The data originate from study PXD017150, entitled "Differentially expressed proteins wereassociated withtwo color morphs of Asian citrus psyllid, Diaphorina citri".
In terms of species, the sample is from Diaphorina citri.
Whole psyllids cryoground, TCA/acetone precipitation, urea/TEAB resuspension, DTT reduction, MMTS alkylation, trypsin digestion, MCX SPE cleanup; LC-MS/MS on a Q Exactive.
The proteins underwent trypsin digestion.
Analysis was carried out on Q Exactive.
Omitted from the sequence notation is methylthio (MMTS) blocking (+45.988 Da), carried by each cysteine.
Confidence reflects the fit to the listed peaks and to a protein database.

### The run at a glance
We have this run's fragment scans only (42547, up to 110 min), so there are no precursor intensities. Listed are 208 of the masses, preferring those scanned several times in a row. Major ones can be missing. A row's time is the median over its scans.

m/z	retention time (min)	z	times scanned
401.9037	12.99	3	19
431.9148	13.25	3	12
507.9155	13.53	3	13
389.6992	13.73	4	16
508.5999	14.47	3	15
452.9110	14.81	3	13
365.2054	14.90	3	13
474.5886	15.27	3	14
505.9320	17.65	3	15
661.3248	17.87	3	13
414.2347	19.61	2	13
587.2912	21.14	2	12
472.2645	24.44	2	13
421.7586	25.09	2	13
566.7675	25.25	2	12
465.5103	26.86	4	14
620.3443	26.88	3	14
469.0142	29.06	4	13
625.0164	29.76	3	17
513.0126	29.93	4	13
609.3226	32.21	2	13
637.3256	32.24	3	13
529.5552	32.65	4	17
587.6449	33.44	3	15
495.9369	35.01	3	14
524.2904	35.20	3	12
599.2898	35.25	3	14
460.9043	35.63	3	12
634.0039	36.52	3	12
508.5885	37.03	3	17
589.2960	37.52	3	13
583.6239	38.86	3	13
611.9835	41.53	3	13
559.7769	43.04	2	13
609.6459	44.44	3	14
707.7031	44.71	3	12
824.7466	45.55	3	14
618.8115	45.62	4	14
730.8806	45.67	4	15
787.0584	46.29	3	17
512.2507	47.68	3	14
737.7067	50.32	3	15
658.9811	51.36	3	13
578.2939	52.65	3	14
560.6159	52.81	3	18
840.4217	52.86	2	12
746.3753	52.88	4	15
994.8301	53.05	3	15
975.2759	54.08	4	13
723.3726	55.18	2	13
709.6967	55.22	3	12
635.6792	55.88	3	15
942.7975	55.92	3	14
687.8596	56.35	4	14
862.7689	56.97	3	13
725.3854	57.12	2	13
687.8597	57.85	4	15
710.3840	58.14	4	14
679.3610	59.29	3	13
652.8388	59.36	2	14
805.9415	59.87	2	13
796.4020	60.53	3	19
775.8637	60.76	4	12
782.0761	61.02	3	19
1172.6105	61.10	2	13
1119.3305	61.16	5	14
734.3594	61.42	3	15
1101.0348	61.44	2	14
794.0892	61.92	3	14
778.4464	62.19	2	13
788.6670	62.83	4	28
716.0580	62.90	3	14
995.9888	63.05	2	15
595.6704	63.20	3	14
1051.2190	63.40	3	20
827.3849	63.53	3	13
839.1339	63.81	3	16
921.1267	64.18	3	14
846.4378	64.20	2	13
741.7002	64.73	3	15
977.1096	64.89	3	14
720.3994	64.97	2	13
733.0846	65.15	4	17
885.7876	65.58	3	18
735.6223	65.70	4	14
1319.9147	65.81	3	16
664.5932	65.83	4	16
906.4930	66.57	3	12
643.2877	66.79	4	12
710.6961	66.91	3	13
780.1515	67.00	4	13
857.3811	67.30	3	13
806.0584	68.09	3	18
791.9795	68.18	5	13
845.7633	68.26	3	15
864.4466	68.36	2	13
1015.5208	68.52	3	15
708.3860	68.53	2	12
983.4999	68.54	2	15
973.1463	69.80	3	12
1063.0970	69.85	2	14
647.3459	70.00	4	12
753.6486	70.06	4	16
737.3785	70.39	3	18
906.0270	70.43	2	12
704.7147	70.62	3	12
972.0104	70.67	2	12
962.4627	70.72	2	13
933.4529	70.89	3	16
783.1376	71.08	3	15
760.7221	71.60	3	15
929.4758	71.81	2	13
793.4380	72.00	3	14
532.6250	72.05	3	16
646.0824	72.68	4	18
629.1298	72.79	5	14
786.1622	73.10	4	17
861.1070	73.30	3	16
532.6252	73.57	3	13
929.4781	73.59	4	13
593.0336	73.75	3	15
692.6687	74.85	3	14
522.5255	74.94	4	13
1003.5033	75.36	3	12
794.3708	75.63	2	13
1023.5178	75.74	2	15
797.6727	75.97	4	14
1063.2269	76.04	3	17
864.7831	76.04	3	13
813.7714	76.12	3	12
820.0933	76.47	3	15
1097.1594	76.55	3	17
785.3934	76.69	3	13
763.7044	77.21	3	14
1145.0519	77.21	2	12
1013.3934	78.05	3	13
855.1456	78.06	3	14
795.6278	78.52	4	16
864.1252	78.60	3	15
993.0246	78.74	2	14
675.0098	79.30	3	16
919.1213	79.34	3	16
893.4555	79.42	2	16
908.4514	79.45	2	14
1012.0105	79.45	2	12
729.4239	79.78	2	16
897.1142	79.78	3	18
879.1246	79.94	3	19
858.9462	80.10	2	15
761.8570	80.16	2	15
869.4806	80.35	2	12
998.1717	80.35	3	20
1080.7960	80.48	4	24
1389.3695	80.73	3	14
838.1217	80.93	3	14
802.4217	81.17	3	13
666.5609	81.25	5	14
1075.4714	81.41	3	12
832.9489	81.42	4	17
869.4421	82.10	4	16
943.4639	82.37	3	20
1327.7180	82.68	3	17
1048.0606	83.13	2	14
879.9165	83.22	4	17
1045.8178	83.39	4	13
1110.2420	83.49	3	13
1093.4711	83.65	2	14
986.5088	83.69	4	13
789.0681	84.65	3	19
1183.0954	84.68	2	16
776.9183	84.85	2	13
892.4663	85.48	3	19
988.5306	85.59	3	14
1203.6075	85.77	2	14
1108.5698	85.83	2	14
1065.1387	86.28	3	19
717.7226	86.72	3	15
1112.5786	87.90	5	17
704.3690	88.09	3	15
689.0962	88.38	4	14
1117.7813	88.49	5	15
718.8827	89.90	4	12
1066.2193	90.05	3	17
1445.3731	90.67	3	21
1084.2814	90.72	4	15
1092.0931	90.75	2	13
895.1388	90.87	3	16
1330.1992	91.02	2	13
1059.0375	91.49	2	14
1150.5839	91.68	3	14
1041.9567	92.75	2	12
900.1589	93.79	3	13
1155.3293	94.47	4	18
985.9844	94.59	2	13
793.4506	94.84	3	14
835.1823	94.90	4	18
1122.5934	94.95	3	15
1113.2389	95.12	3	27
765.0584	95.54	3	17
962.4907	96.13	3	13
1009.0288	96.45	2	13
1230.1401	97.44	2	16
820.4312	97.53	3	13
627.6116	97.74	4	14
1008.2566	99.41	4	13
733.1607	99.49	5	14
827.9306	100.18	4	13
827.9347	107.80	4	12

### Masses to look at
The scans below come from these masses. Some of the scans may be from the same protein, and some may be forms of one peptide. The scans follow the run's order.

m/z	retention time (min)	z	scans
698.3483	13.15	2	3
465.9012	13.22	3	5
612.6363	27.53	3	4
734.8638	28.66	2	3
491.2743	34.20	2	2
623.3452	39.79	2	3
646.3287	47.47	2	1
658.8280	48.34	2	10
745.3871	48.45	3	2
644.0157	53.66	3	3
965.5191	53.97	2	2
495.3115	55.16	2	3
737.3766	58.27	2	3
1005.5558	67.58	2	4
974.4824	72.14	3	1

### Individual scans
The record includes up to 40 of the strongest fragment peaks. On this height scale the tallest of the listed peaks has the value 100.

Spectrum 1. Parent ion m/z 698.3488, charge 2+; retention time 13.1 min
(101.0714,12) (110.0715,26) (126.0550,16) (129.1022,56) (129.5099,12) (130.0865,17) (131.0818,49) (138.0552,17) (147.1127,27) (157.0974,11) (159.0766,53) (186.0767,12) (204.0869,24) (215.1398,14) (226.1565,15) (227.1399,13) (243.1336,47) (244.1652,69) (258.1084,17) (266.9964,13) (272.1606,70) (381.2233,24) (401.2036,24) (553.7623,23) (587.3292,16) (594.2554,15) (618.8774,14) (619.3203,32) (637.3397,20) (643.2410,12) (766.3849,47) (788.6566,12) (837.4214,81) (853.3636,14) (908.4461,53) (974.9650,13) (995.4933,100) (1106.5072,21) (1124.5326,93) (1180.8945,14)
Proposed sequence: SAIESAAEQQHPK
Estimated confidence: 0.99
Peak assignments: {"y1+": 147.1127, "y2+": 244.1652, "y3+": 381.2233, "y5+": 637.3397, "y6+": 766.3849, "y7+": 837.4214, "y9+": 995.4933, "y10+": 1124.5326, "b2+": 159.0766, "b3+": 272.1606, "b4+": 401.2036, "y1-H2O+": 129.1022, "y1-NH3+": 130.0865, "y2-H2O+": 226.1565, "y2-NH3+": 227.1399, "y10-H2O++": 553.7623, "a2+": 131.0818, "internal IE-CO": 215.1398, "internal IE": 243.1336, "internal EQ": 258.1084, "Imm-Q": 101.0714, "Imm-H": 110.0715}

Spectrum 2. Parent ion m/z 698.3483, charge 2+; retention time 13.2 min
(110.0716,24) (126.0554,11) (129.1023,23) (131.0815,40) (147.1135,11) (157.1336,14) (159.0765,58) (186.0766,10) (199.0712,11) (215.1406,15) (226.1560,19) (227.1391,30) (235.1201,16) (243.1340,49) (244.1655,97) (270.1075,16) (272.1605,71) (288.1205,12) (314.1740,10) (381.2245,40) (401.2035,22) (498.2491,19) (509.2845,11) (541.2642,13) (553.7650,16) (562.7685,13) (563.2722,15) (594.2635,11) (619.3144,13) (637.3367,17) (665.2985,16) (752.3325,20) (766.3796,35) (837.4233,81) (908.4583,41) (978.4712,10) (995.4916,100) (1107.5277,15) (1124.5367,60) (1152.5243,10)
Same precursor as scan 1 and at about the same time. Recurring here: scan 1's y1+, y2+, y3+, y5+, y6+, y7+, y9+ and y10+.
Proposed sequence: SAIESAAEQQHPK
Estimated confidence: 0.99
Peak assignments: {"y1+": 147.1135, "y2+": 244.1655, "y3+": 381.2245, "y4+": 509.2845, "y5+": 637.3367, "y6+": 766.3796, "y7+": 837.4233, "y8+": 908.4583, "y9+": 995.4916, "y9++": 498.2491, "y10+": 1124.5367, "y10++": 562.7685, "y11++": 619.3144, "b2+": 159.0765, "b3+": 272.1605, "b4+": 401.2035, "b11+": 1152.5243, "y1-H2O+": 129.1023, "y2-H2O+": 226.1560, "y2-NH3+": 227.1391, "y9-NH3+": 978.4712, "y10-H2O++": 553.7650, "b6-H2O+": 541.2642, "a2+": 131.0815, "internal IE-CO": 215.1406, "internal HP": 235.1201, "internal IE": 243.1340, "internal ESA-H2O": 270.1075, "internal ESA": 288.1205, "internal AIE": 314.1740, "Imm-H": 110.0716, "y10++ isotope": 563.2722}

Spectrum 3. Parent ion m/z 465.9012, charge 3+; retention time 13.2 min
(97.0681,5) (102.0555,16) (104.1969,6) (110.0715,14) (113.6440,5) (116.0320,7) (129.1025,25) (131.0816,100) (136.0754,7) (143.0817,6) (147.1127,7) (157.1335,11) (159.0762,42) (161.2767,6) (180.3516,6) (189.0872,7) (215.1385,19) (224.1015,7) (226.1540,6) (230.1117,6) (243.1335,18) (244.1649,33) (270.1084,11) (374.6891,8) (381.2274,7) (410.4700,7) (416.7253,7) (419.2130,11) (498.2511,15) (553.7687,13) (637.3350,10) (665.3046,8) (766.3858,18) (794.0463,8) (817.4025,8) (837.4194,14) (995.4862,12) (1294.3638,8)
The same neutral mass as scan 2, in a different charge state and at about the same time. Shared peaks include that scan's y1+, y2+, y3+, y5+, y6+, y7+, y9+ and y9++.
Proposed sequence: SAIESAAEQQHPK
Estimated confidence: 0.99
Peak assignments: {"y1+": 147.1127, "y2+": 244.1649, "y3+": 381.2274, "y5+": 637.3350, "y6+": 766.3858, "y7+": 837.4194, "y7++": 419.2130, "y9+": 995.4862, "y9++": 498.2511, "b2+": 159.0762, "y1-H2O+": 129.1025, "y2-H2O+": 226.1540, "y6-H2O++": 374.6891, "y10-H2O++": 553.7687, "a2+": 131.0816, "internal AA": 143.0817, "internal IE-CO": 215.1385, "internal SAA": 230.1117, "internal IE": 243.1335, "Imm-E": 102.0555, "Imm-H": 110.0715}

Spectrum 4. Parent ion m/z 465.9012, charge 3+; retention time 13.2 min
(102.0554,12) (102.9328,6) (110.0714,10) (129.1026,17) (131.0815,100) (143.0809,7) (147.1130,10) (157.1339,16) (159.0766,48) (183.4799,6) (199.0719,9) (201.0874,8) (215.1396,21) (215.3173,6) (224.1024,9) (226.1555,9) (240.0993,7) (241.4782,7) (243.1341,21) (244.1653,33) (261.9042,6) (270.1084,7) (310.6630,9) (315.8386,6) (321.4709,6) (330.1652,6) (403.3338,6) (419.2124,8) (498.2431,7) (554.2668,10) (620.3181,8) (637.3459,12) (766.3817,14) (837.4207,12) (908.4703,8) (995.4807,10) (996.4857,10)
The same precursor as scan 3 and at about the same time. The peaks in common include that scan's y1+, y2+, y5+, y6+, y7+, y7++, y9+ and y9++.
Proposed sequence: SAIESAAEQQHPK
Estimated confidence: 0.99
Peak assignments: {"y1+": 147.1130, "y2+": 244.1653, "y5+": 637.3459, "y6+": 766.3817, "y7+": 837.4207, "y7++": 419.2124, "y8+": 908.4703, "y9+": 995.4807, "y9++": 498.2431, "b2+": 159.0766, "y1-H2O+": 129.1026, "y2-H2O+": 226.1555, "y5-NH3+": 620.3181, "y5-NH3++": 310.6630, "y10-NH3++": 554.2668, "a2+": 131.0815, "internal AA": 143.0809, "internal AE": 201.0874, "internal IE-CO": 215.1396, "internal IE": 243.1341, "internal IES": 330.1652, "Imm-E": 102.0554, "Imm-H": 110.0714, "y9+ isotope": 996.4857}

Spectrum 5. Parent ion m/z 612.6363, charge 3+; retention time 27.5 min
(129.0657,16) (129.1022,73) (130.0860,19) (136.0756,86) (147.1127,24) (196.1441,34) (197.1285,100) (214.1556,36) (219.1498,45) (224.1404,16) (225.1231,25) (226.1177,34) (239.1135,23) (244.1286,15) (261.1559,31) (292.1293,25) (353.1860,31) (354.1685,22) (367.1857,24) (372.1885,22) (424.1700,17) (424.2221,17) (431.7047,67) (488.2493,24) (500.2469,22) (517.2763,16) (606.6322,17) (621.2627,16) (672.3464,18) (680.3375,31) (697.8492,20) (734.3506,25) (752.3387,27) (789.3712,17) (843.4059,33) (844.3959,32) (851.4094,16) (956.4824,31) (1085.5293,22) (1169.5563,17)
Proposed sequence: QLEAATHELYYQQNK
Estimated confidence: 0.99
Peak assignments: {"y1+": 147.1127, "y2+": 261.1559, "y4+": 517.2763, "y5+": 680.3375, "y6+": 843.4059, "y7+": 956.4824, "y8+": 1085.5293, "y11++": 697.8492, "y1-H2O+": 129.1022, "y1-NH3+": 130.0860, "y2-NH3+": 244.1286, "y3-NH3+": 372.1885, "y4-NH3+": 500.2469, "y13-NH3++": 789.3712, "b2-H2O+": 224.1404, "b2-NH3+": 225.1231, "b3-H2O+": 353.1860, "b3-NH3+": 354.1685, "b4-H2O+": 424.2221, "b7-NH3+": 734.3506, "b7-H2O++": 367.1857, "b8-H2O++": 431.7047, "b9-H2O++": 488.2493, "a2+": 214.1556, "p-H2O+++": 606.6322, "internal TH": 239.1135, "internal YQ": 292.1293, "Imm-Y": 136.0756}

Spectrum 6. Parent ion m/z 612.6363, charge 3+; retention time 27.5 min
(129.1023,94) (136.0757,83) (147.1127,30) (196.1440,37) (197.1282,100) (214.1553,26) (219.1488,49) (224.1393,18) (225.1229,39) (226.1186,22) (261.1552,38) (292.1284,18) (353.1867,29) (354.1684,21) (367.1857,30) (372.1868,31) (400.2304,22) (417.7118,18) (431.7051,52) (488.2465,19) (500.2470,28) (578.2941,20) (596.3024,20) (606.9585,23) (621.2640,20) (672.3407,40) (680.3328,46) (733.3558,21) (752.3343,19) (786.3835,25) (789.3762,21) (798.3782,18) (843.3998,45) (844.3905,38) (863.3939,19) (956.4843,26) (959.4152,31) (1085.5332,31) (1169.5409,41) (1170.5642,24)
The same precursor as scan 5 and at about the same time. The peaks in common include scan 5's y1+, y2+, y5+, y6+, y7+ and y8+.
Proposed sequence: QLEAATHELYYQQNK
Estimated confidence: 0.99
Peak assignments: {"y1+": 147.1127, "y2+": 261.1552, "y5+": 680.3328, "y6+": 843.3998, "y7+": 956.4843, "y8+": 1085.5332, "y12++": 733.3558, "y1-H2O+": 129.1023, "y3-NH3+": 372.1868, "y4-NH3+": 500.2470, "b2-H2O+": 224.1393, "b2-NH3+": 225.1229, "b3-NH3+": 354.1684, "b6-H2O+": 596.3024, "b7-H2O++": 367.1857, "b8-NH3+": 863.3939, "b8-H2O++": 431.7051, "b9-H2O++": 488.2465, "a2+": 214.1553, "p-NH3+++": 606.9585, "internal YQ": 292.1284, "Imm-Y": 136.0757}

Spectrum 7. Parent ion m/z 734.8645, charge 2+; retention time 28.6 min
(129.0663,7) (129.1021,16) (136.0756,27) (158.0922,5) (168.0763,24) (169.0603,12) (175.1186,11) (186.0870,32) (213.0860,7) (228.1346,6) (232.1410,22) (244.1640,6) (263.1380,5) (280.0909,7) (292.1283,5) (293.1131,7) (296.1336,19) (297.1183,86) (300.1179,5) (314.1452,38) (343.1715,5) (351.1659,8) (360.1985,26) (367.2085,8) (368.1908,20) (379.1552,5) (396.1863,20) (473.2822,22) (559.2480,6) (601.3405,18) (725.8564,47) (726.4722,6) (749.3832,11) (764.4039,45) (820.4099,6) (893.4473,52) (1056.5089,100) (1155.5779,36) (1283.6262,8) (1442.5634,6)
Proposed sequence: QGQVYEYQIQGR
Estimated confidence: 0.99
Peak assignments: {"y1+": 175.1186, "y2+": 232.1410, "y3+": 360.1985, "y4+": 473.2822, "y5+": 601.3405, "y6+": 764.4039, "y7+": 893.4473, "y8+": 1056.5089, "y9+": 1155.5779, "y10+": 1283.6262, "b2+": 186.0870, "b3+": 314.1452, "y3-NH3+": 343.1715, "b2-H2O+": 168.0763, "b2-NH3+": 169.0603, "b3-H2O+": 296.1336, "b3-NH3+": 297.1183, "b4-NH3+": 396.1863, "b5-NH3+": 559.2480, "a2+": 158.0922, "p-H2O++": 725.8564, "internal QV": 228.1346, "internal VY": 263.1380, "internal YQ": 292.1283, "internal YE": 293.1131, "Imm-Y": 136.0756}

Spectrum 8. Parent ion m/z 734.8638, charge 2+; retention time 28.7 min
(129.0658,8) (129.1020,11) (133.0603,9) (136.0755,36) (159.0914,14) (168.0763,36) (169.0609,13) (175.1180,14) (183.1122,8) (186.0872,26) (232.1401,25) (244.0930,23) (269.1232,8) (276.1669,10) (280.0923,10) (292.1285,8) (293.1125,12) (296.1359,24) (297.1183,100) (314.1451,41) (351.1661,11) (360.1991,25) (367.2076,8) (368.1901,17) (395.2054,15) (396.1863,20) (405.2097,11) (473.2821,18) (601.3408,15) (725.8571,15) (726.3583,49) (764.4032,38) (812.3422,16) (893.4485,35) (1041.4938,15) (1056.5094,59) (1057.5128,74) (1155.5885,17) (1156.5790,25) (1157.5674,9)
The same precursor as scan 7 and at about the same time. Shared peaks include scan 7's y1+, y2+, y3+, y4+, y5+, y6+, y7+ and y8+.
Proposed sequence: QGQVYEYQIQGR
Estimated confidence: 0.99
Peak assignments: {"y1+": 175.1180, "y2+": 232.1401, "y3+": 360.1991, "y4+": 473.2821, "y5+": 601.3408, "y6+": 764.4032, "y7+": 893.4485, "y8+": 1056.5094, "b2+": 186.0872, "b3+": 314.1451, "b2-H2O+": 168.0763, "b2-NH3+": 169.0609, "b3-H2O+": 296.1359, "b3-NH3+": 297.1183, "b4-H2O+": 395.2054, "b4-NH3+": 396.1863, "p-H2O++": 725.8571, "internal YQ": 292.1285, "internal YE": 293.1125, "internal YQI": 405.2097, "Imm-Y": 136.0755, "y8+ isotope": 1057.5128}

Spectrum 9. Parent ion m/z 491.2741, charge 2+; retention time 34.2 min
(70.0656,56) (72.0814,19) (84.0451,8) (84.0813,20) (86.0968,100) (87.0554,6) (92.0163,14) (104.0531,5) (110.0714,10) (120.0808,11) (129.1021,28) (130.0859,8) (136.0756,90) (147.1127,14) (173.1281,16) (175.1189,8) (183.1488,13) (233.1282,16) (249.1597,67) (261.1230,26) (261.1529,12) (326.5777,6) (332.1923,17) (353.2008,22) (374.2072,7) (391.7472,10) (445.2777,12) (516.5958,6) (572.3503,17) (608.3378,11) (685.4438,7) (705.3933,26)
Proposed sequence: YIPYLANK
Estimated confidence: 0.99
Peak assignments: {"y1+": 147.1127, "y2+": 261.1529, "y3+": 332.1923, "y4+": 445.2777, "y5+": 608.3378, "y6+": 705.3933, "y6++": 353.2008, "b3+": 374.2072, "y1-H2O+": 129.1021, "y1-NH3+": 130.0859, "a2+": 249.1597, "internal PY-CO": 233.1282, "internal PY": 261.1230, "Imm-P": 70.0656, "Imm-K-NH3": 84.0813, "Imm-L/I": 86.0968, "Imm-N": 87.0554, "Imm-Y": 136.0756}

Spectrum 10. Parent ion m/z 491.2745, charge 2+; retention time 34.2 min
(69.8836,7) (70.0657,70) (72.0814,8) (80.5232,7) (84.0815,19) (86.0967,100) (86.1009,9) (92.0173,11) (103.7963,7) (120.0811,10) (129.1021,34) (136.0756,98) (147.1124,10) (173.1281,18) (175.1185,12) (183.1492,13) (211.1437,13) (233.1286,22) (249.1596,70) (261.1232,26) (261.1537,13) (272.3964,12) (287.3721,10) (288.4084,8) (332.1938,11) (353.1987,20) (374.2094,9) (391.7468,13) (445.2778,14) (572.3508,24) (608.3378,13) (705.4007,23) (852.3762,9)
The same precursor as scan 9 and at about the same time. Shared peaks include that scan's b3+, y1+, y2+, y3+, y4+, y5+, y6+ and y6++.
Proposed sequence: YIPYLANK
Estimated confidence: 0.99
Peak assignments: {"y1+": 147.1124, "y2+": 261.1537, "y3+": 332.1938, "y4+": 445.2778, "y5+": 608.3378, "y6+": 705.4007, "y6++": 353.1987, "b3+": 374.2094, "y1-H2O+": 129.1021, "a2+": 249.1596, "internal IP-CO": 183.1492, "internal IP": 211.1437, "internal PY-CO": 233.1286, "internal PY": 261.1232, "Imm-P": 70.0657, "Imm-K-NH3": 84.0815, "Imm-L/I": 86.0967, "Imm-Y": 136.0756}

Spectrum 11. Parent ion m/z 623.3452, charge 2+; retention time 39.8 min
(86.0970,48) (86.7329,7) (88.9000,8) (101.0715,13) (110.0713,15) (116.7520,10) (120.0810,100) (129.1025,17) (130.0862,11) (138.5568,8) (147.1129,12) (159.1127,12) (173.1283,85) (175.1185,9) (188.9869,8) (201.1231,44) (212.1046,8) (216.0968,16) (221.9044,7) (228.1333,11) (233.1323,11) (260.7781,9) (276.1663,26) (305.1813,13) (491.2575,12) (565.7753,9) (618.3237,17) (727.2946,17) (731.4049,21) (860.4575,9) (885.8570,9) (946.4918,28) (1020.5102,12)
Proposed sequence: SIVSQLQVDTR
Estimated confidence: 0.99
Peak assignments: {"y1+": 175.1185, "y2+": 276.1663, "y5+": 618.3237, "y6+": 731.4049, "y8+": 946.4918, "b2+": 201.1231, "a2+": 173.1283, "internal SQ": 216.0968, "internal QV": 228.1333, "Imm-L/I": 86.0970, "Imm-Q": 101.0715}

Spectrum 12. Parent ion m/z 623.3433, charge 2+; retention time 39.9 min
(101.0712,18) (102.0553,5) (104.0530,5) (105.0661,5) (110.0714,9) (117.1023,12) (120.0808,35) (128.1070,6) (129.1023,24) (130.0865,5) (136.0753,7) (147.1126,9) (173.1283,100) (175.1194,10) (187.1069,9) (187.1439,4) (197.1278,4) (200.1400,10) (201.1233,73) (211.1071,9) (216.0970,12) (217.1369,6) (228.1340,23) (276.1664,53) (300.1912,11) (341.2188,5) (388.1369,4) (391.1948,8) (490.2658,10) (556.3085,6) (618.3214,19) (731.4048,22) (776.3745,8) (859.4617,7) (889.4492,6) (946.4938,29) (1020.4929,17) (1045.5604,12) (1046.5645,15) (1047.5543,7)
The same precursor as scan 11 and at about the same time. Recurring here: that scan's b2+, y1+, y2+, y5+, y6+ and y8+.
Proposed sequence: SIVSQLQVDTR
Estimated confidence: 0.99
Peak assignments: {"y1+": 175.1194, "y2+": 276.1664, "y3+": 391.1948, "y4+": 490.2658, "y5+": 618.3214, "y6+": 731.4048, "y7+": 859.4617, "y8+": 946.4938, "y9+": 1045.5604, "b2+": 201.1233, "b3+": 300.1912, "a2+": 173.1283, "internal VS": 187.1069, "internal QV-CO": 200.1400, "internal SQ": 216.0970, "internal QV": 228.1340, "internal LQV": 341.2188, "Imm-Q": 101.0712, "y9+ isotope": 1046.5645}

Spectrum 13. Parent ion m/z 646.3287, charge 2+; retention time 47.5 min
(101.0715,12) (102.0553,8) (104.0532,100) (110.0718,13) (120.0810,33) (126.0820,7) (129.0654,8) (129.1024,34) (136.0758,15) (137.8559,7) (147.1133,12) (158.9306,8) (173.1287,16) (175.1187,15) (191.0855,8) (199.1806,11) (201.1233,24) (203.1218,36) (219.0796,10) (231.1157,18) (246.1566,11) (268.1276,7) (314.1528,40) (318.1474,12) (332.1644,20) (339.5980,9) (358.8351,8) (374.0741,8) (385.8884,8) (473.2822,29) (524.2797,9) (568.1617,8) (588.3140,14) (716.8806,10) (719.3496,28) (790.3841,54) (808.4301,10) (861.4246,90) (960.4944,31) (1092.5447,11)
Proposed sequence: LSMVAAMDQVAR
Estimated confidence: 0.99
Peak assignments: {"y1+": 175.1187, "y2+": 246.1566, "y4+": 473.2822, "y5+": 588.3140, "y6+": 719.3496, "y7+": 790.3841, "y8+": 861.4246, "y9+": 960.4944, "b2+": 201.1233, "b3+": 332.1644, "b3-H2O+": 314.1528, "a2+": 173.1287, "internal SM-CO": 191.0855, "internal MV-CO": 203.1218, "internal SM": 219.0796, "internal MV": 231.1157, "internal SMV": 318.1474, "Imm-Q": 101.0715, "Imm-M": 104.0532}

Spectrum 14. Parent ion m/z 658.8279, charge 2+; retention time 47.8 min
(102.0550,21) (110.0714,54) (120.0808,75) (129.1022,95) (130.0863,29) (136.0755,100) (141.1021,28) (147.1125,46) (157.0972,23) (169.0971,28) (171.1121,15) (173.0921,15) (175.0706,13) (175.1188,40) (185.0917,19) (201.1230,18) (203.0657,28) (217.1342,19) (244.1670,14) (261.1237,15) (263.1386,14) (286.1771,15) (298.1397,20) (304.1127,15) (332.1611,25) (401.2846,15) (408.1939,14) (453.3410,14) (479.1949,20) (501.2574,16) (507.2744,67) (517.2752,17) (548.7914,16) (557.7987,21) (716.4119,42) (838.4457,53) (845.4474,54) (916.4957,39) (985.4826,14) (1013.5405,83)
Proposed sequence: SPFM(+15.99)PYFIGNK
Estimated confidence: 0.30
Alternatives: another sequence or form [0.70]
Peak assignments: {"y1+": 147.1125, "y7+": 838.4457, "y8+": 985.4826, "b2+": 185.0917, "b3+": 332.1611, "b4+": 479.1949, "y1-H2O+": 129.1022, "y1-NH3+": 130.0863, "a2+": 157.0972, "internal PYF": 408.1939, "Imm-F": 120.0808, "Imm-Y": 136.0755}

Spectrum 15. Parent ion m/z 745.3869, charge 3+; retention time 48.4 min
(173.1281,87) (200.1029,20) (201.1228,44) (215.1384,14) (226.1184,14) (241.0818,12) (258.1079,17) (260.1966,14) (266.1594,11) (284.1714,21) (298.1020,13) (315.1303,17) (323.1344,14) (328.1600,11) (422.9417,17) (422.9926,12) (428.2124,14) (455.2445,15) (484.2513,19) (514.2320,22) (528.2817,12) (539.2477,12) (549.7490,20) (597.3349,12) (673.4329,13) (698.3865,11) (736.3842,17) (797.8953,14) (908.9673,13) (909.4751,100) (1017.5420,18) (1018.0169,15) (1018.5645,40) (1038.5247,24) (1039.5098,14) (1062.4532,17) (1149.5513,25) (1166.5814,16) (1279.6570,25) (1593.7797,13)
Proposed sequence: SLAQQIGQEIQEPNTLAEHK
Estimated confidence: 0.99
Peak assignments: {"y2+": 284.1714, "y4+": 484.2513, "y5+": 597.3349, "y8+": 909.4751, "y8++": 455.2445, "y9+": 1038.5247, "y10+": 1166.5814, "y11+": 1279.6570, "y14+": 1593.7797, "b2+": 201.1228, "b5+": 528.2817, "b7+": 698.3865, "y2-H2O+": 266.1594, "y10-NH3+": 1149.5513, "y16-H2O++": 908.9673, "a2+": 173.1281, "internal AQ": 200.1029, "internal TL": 215.1384, "internal QE": 258.1079, "internal GQE": 315.1303, "internal AQQ": 328.1600, "internal IGQE": 428.2124}

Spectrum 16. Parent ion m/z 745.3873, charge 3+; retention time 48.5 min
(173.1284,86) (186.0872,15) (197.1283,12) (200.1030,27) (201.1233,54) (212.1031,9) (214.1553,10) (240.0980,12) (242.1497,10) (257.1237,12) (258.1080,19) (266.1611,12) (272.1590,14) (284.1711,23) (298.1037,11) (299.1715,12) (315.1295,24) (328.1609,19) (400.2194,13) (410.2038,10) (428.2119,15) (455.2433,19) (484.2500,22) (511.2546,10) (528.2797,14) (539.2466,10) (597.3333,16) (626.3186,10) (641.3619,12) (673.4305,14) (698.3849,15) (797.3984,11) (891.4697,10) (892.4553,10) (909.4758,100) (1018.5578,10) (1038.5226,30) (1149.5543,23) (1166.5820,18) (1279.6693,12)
Same precursor as scan 15 and at about the same time. Recurring here: that scan's y2+, y4+, y5+, y8+, y8++, y9+, y10+ and y11+.
Proposed sequence: SLAQQIGQEIQEPNTLAEHK
Estimated confidence: 0.99
Peak assignments: {"y2+": 284.1711, "y4+": 484.2500, "y5+": 597.3333, "y5++": 299.1715, "y8+": 909.4758, "y8++": 455.2433, "y9+": 1038.5226, "y10+": 1166.5820, "y11+": 1279.6693, "y14++": 797.3984, "b2+": 201.1233, "b3+": 272.1590, "b4+": 400.2194, "b5+": 528.2797, "b6+": 641.3619, "b7+": 698.3849, "y2-H2O+": 266.1611, "y8-H2O+": 891.4697, "y8-NH3+": 892.4553, "y10-NH3+": 1149.5543, "b5-NH3+": 511.2546, "a2+": 173.1284, "internal GQ": 186.0872, "internal AQ": 200.1030, "internal PN": 212.1031, "internal QI-CO": 214.1553, "internal QE-H2O": 240.0980, "internal QI": 242.1497, "internal QQ": 257.1237, "internal QE": 258.1080, "internal GQE": 315.1295, "internal AQQ": 328.1609, "internal IGQE": 428.2119, "internal PNTLAE": 626.3186}

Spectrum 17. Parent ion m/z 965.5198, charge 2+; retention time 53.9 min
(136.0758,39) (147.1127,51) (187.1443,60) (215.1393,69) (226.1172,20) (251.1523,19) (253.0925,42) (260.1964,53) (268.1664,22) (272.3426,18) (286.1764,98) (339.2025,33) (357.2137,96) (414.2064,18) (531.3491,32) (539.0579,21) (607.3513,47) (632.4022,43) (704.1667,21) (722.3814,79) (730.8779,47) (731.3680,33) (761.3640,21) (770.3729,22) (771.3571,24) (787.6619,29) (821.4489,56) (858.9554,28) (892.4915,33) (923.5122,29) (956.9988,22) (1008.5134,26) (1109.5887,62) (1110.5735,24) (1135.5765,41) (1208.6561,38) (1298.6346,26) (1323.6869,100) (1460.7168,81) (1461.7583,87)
Proposed sequence: TLAALHDVADQYTGTIIK
Estimated confidence: 0.99
Peak assignments: {"y1+": 147.1127, "y2+": 260.1964, "y5+": 531.3491, "y6+": 632.4022, "y8+": 923.5122, "y10+": 1109.5887, "y11+": 1208.6561, "y12+": 1323.6869, "y13+": 1460.7168, "y13++": 730.8779, "b2+": 215.1393, "b3+": 286.1764, "b4+": 357.2137, "b6+": 607.3513, "b7+": 722.3814, "b8+": 821.4489, "b9+": 892.4915, "b11+": 1135.5765, "b12+": 1298.6346, "b3-H2O+": 268.1664, "b4-H2O+": 339.2025, "b15-H2O++": 770.3729, "a2+": 187.1443, "p-NH3++": 956.9988, "internal LH": 251.1523, "internal HD": 253.0925, "Imm-Y": 136.0758}

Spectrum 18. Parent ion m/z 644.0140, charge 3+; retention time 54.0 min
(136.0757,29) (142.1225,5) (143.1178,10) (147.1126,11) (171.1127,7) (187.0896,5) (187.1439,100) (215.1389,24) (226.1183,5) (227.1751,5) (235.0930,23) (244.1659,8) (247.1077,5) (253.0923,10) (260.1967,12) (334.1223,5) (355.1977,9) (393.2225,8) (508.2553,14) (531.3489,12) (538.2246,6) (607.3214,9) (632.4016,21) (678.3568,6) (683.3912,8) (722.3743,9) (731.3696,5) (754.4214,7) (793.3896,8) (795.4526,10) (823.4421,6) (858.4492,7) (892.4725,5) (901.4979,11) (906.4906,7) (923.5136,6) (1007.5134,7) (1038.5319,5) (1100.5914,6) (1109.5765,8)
Same neutral mass as scan 17, at another charge and at about the same time. The peaks in common include that scan's b7+, b9+, y1+, y2+, y5+, y6+, y8+ and y10+.
Proposed sequence: TLAALHDVADQYTGTIIK
Estimated confidence: 0.99
Peak assignments: {"y1+": 147.1126, "y2+": 260.1967, "y3++": 187.1439, "y5+": 531.3489, "y6+": 632.4016, "y7+": 795.4526, "y8+": 923.5136, "y9+": 1038.5319, "y10+": 1109.5765, "y16++": 858.4492, "b2+": 215.1389, "b7+": 722.3743, "b9+": 892.4725, "b10+": 1007.5134, "y8-NH3+": 906.4906, "internal VA-CO": 143.1178, "internal VA": 171.1127, "internal II": 227.1751, "internal HD": 253.0923, "internal AALH": 393.2225, "Imm-Y": 136.0757}

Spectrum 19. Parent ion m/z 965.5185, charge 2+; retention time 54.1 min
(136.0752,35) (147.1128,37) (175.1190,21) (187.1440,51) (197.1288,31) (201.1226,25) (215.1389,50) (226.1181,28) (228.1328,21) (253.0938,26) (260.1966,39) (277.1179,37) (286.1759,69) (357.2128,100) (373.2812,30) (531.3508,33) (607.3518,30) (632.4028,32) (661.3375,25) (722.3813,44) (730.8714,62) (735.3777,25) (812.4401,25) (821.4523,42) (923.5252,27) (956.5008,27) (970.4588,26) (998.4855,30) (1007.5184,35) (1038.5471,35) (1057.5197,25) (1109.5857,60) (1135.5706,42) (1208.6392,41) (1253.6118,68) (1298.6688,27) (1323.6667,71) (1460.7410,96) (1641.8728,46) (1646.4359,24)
The same neutral mass as scan 18, in a different charge state and at about the same time. Shared peaks include that scan's b10+, y1+, y2+, y5+, y6+, y8+, y9+ and y10+.
Proposed sequence: TLAALHDVADQYTGTIIK
Estimated confidence: 0.99
Peak assignments: {"y1+": 147.1128, "y2+": 260.1966, "y3+": 373.2812, "y5+": 531.3508, "y6+": 632.4028, "y8+": 923.5252, "y9+": 1038.5471, "y10+": 1109.5857, "y11+": 1208.6392, "y12+": 1323.6667, "y13+": 1460.7410, "y13++": 730.8714, "b2+": 215.1389, "b3+": 286.1759, "b4+": 357.2128, "b6+": 607.3518, "b7+": 722.3813, "b8+": 821.4523, "b10+": 1007.5184, "b11+": 1135.5706, "b2-H2O+": 197.1288, "a2+": 187.1440, "p-H2O++": 956.5008, "internal HD": 253.0938, "Imm-Y": 136.0752}

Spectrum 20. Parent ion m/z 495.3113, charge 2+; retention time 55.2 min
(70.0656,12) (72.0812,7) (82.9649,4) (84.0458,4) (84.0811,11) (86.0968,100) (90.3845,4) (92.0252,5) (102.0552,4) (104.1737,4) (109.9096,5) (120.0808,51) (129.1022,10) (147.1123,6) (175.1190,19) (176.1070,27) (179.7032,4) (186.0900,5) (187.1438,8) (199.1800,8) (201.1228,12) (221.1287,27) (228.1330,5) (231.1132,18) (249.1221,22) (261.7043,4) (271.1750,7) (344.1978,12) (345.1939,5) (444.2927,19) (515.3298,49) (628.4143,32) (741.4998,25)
Proposed sequence: FTILAGVIR
Estimated confidence: 0.99
Peak assignments: {"y1+": 175.1190, "y4+": 444.2927, "y5+": 515.3298, "y6+": 628.4143, "y7+": 741.4998, "b2+": 249.1221, "y2-NH3+": 271.1750, "b2-H2O+": 231.1132, "b3-H2O+": 344.1978, "a2+": 221.1287, "internal AGV": 228.1330, "Imm-V": 72.0812, "Imm-L/I": 86.0968, "Imm-F": 120.0808}

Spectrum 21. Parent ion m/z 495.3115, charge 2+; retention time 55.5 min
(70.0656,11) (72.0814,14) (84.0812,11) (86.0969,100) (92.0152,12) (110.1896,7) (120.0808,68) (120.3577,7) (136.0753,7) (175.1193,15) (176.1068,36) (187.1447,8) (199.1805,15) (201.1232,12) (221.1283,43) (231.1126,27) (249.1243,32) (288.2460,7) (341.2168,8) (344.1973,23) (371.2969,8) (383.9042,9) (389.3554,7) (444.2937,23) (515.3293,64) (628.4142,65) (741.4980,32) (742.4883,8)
The same precursor as scan 20 and at about the same time. The peaks in common include that scan's b2+, y1+, y4+, y5+, y6+ and y7+.
Proposed sequence: FTILAGVIR
Estimated confidence: 0.99
Peak assignments: {"y1+": 175.1193, "y4+": 444.2937, "y5+": 515.3293, "y6+": 628.4142, "y7+": 741.4980, "b2+": 249.1243, "b2-H2O+": 231.1126, "b3-H2O+": 344.1973, "a2+": 221.1283, "internal LAGV": 341.2168, "Imm-V": 72.0814, "Imm-L/I": 86.0969, "Imm-F": 120.0808}

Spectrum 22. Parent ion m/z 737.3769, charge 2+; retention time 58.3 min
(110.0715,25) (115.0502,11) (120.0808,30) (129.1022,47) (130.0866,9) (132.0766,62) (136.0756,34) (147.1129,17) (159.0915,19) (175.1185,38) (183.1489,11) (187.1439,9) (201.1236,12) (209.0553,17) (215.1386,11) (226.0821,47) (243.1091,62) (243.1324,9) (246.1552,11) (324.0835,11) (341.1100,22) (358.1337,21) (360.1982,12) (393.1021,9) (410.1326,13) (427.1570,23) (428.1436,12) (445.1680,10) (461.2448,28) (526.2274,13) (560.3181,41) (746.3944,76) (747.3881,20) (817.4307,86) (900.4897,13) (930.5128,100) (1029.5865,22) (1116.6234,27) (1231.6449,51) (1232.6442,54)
Proposed sequence: NQDSVLAWVTNAR
Estimated confidence: 0.99
Peak assignments: {"y1+": 175.1185, "y2+": 246.1552, "y3+": 360.1982, "y4+": 461.2448, "y5+": 560.3181, "y6+": 746.3944, "y7+": 817.4307, "y8+": 930.5128, "y9+": 1029.5865, "y10+": 1116.6234, "y11+": 1231.6449, "b2+": 243.1091, "b3+": 358.1337, "b4+": 445.1680, "b2-NH3+": 226.0821, "b3-NH3+": 341.1100, "b4-H2O+": 427.1570, "b4-NH3+": 428.1436, "b5-H2O+": 526.2274, "internal VT": 201.1236, "Imm-W": 159.0915, "y11+ isotope": 1232.6442}

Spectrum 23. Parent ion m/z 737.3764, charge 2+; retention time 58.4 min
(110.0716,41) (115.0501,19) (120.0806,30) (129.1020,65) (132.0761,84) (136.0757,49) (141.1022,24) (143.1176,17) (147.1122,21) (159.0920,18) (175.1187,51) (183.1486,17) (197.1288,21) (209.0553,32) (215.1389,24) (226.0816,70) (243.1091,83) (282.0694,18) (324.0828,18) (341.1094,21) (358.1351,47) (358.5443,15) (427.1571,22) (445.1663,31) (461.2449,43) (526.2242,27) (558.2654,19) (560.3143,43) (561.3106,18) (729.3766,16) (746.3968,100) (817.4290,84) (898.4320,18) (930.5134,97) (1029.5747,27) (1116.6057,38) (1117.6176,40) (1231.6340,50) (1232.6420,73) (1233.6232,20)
The same precursor as scan 22 and at about the same time. Recurring here: that scan's y4+, y5+, y6+, y7+, y8+, y9+, y10+ and y11+.
Proposed sequence: NQDSVLAWVTNAR
Estimated confidence: 0.99
Peak assignments: {"y1+": 175.1187, "y4+": 461.2449, "y5+": 560.3143, "y6+": 746.3968, "y7+": 817.4290, "y8+": 930.5134, "y9+": 1029.5747, "y10+": 1116.6057, "y11+": 1231.6340, "b2+": 243.1091, "b3+": 358.1351, "b4+": 445.1663, "b2-NH3+": 226.0816, "b3-NH3+": 341.1094, "b4-H2O+": 427.1571, "b5-H2O+": 526.2242, "Imm-W": 159.0920, "y10+ isotope": 1117.6176, "y11+ isotope": 1232.6420}

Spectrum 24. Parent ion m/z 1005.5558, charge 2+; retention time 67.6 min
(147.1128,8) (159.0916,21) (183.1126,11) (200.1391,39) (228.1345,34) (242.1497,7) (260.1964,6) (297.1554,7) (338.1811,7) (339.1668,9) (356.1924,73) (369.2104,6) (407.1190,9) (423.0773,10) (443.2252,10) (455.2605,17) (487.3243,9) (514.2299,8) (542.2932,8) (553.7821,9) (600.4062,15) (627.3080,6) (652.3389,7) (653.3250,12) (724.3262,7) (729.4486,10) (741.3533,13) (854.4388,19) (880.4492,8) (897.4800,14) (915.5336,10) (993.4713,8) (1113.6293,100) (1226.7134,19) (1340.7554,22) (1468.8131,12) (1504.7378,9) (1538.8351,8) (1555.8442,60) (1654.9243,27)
Proposed sequence: NLQVSQNLPTWELNIIK
Estimated confidence: 0.99
Peak assignments: {"y1+": 147.1128, "y2+": 260.1964, "y4+": 487.3243, "y5+": 600.4062, "y6+": 729.4486, "y7+": 915.5336, "y9+": 1113.6293, "y10+": 1226.7134, "y11+": 1340.7554, "y12+": 1468.8131, "y13+": 1555.8442, "y14+": 1654.9243, "b2+": 228.1345, "b3+": 356.1924, "b4+": 455.2605, "b5+": 542.2932, "b8+": 897.4800, "b3-H2O+": 338.1811, "b3-NH3+": 339.1668, "b6-H2O+": 652.3389, "b6-NH3+": 653.3250, "b8-NH3+": 880.4492, "a2+": 200.1391, "internal LQ": 242.1497, "internal QVSQ": 443.2252, "internal PTWE": 514.2299, "internal PTWELN": 741.3533, "Imm-W": 159.0916}

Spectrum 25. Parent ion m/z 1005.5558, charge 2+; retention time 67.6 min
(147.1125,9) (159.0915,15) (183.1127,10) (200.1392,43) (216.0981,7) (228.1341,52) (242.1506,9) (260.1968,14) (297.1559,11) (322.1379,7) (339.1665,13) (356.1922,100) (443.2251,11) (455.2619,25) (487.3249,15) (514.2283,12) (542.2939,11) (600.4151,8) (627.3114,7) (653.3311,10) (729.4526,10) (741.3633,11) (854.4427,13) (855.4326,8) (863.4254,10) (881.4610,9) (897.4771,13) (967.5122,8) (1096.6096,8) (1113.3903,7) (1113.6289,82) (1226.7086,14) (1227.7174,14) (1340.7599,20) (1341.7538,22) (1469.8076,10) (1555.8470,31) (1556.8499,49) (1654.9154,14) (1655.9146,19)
Same precursor as scan 24 and at about the same time. Recurring here: that scan's y4+, y5+, y6+, y9+, y10+, y11+, y13+ and y14+.
Proposed sequence: NLQVSQNLPTWELNIIK
Estimated confidence: 0.99
Peak assignments: {"y1+": 147.1125, "y2+": 260.1968, "y4+": 487.3249, "y5+": 600.4151, "y6+": 729.4526, "y9+": 1113.6289, "y10+": 1226.7086, "y11+": 1340.7599, "y13+": 1555.8470, "y14+": 1654.9154, "b2+": 228.1341, "b3+": 356.1922, "b4+": 455.2619, "b5+": 542.2939, "b8+": 897.4771, "y9-NH3+": 1096.6096, "b3-NH3+": 339.1665, "b6-NH3+": 653.3311, "a2+": 200.1392, "internal SQ": 216.0981, "internal LQ": 242.1506, "internal QVSQ": 443.2251, "internal PTWE": 514.2283, "internal PTWEL": 627.3114, "Imm-W": 159.0915, "y10+ isotope": 1227.7174, "y11+ isotope": 1341.7538, "y13+ isotope": 1556.8499, "y14+ isotope": 1655.9146}

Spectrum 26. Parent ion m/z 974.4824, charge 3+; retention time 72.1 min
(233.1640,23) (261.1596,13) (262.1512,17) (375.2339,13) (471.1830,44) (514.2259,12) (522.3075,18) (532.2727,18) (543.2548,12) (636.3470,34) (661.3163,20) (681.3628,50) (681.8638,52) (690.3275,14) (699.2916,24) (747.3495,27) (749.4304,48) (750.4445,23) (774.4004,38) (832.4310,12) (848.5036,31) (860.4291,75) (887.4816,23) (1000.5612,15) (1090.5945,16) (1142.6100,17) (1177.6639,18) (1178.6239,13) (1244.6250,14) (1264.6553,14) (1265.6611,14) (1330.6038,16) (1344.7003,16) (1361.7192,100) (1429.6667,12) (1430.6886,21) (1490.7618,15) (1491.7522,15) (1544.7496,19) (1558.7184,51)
Proposed sequence: IEYHFGLPGSNDVEPSSNQVLNFLSR at M+2
Estimated confidence: 0.99
Peak assignments: {"y2+": 262.1512, "y3+": 375.2339, "y4+": 522.3075, "y5+": 636.3470, "y6+": 749.4304, "y7+": 848.5036, "y9+": 1090.5945, "y11+": 1264.6553, "y12+": 1361.7192, "y12++": 681.3628, "y13+": 1490.7618, "b4+": 543.2548, "b5+": 690.3275, "b6+": 747.3495, "b7+": 860.4291, "b12+": 1330.6038, "b13+": 1429.6667, "b14+": 1558.7184, "y12-NH3+": 1344.7003, "a7+": 832.4310, "internal FL-CO": 233.1640, "internal FL": 261.1596, "internal PGSND": 471.1830, "internal PSSNQ": 514.2259, "y12++ isotope": 681.8638, "y11+ isotope": 1265.6611}

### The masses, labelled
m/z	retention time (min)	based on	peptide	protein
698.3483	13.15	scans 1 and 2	SAIESAAEQQHPK	Vitellogenin-A1-like (A0A3Q0JK51)
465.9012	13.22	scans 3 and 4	SAIESAAEQQHPK	Vitellogenin-A1-like (A0A3Q0JK51)
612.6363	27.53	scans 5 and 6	QLEAATHELYYQQNK	Vitellogenin-A1-like (A0A3Q0JK51)
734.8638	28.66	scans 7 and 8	QGQVYEYQIQGR	Vitellogenin-A1-like (A0A3Q0JK51)
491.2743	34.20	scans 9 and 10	YIPYLANK	Vitellogenin-A1-like (A0A3Q0JK51)
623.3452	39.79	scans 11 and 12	SIVSQLQVDTR	Vitellogenin-A1-like (A0A3Q0JK51)
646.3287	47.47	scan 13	LSMVAAMDQVAR	Vitellogenin-A1-like (A0A3Q0JK51)
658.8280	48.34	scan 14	SPFM(+15.99)PYFIGNK (only a guess)	Vitellogenin-A1-like (A0A3Q0JK51), if the peptide is right
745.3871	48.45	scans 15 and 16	SLAQQIGQEIQEPNTLAEHK	Vitellogenin-A1-like (A0A3Q0JK51)
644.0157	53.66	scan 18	TLAALHDVADQYTGTIIK	Vitellogenin-A1-like (A0A3Q0JK51)
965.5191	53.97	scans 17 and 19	TLAALHDVADQYTGTIIK	Vitellogenin-A1-like (A0A3Q0JK51)
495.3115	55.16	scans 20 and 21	FTILAGVIR	Vitellogenin-A1-like (A0A3Q0JK51)
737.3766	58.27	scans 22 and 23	NQDSVLAWVTNAR	Vitellogenin-A1-like (A0A3Q0JK51)
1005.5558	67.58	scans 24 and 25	NLQVSQNLPTWELNIIK	Vitellogenin-A1-like (A0A3Q0JK51)
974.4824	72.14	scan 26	IEYHFGLPGSNDVEPSSNQVLNFLSR at M+2	Vitellogenin-A1-like (A0A3Q0JK51)

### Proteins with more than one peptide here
- Scans 1, 2, 3, 4, 5, 6, 7, 8, 9, 10, 11, 12, 13, 15, 16, 17, 18, 19, 20, 21, 22, 23, 24, 25 and 26: 12 peptides of Vitellogenin-A1-like (LOC103523199, A0A3Q0JK51). These scans cover residues 86-115, 124-136, 180-207, 289-314, 1206-1225, 1230-1238, 1244-1258, 1389-1396, 1444-1455 and 1517-1529 of its 1533 residues. Scan 14 may belong here too.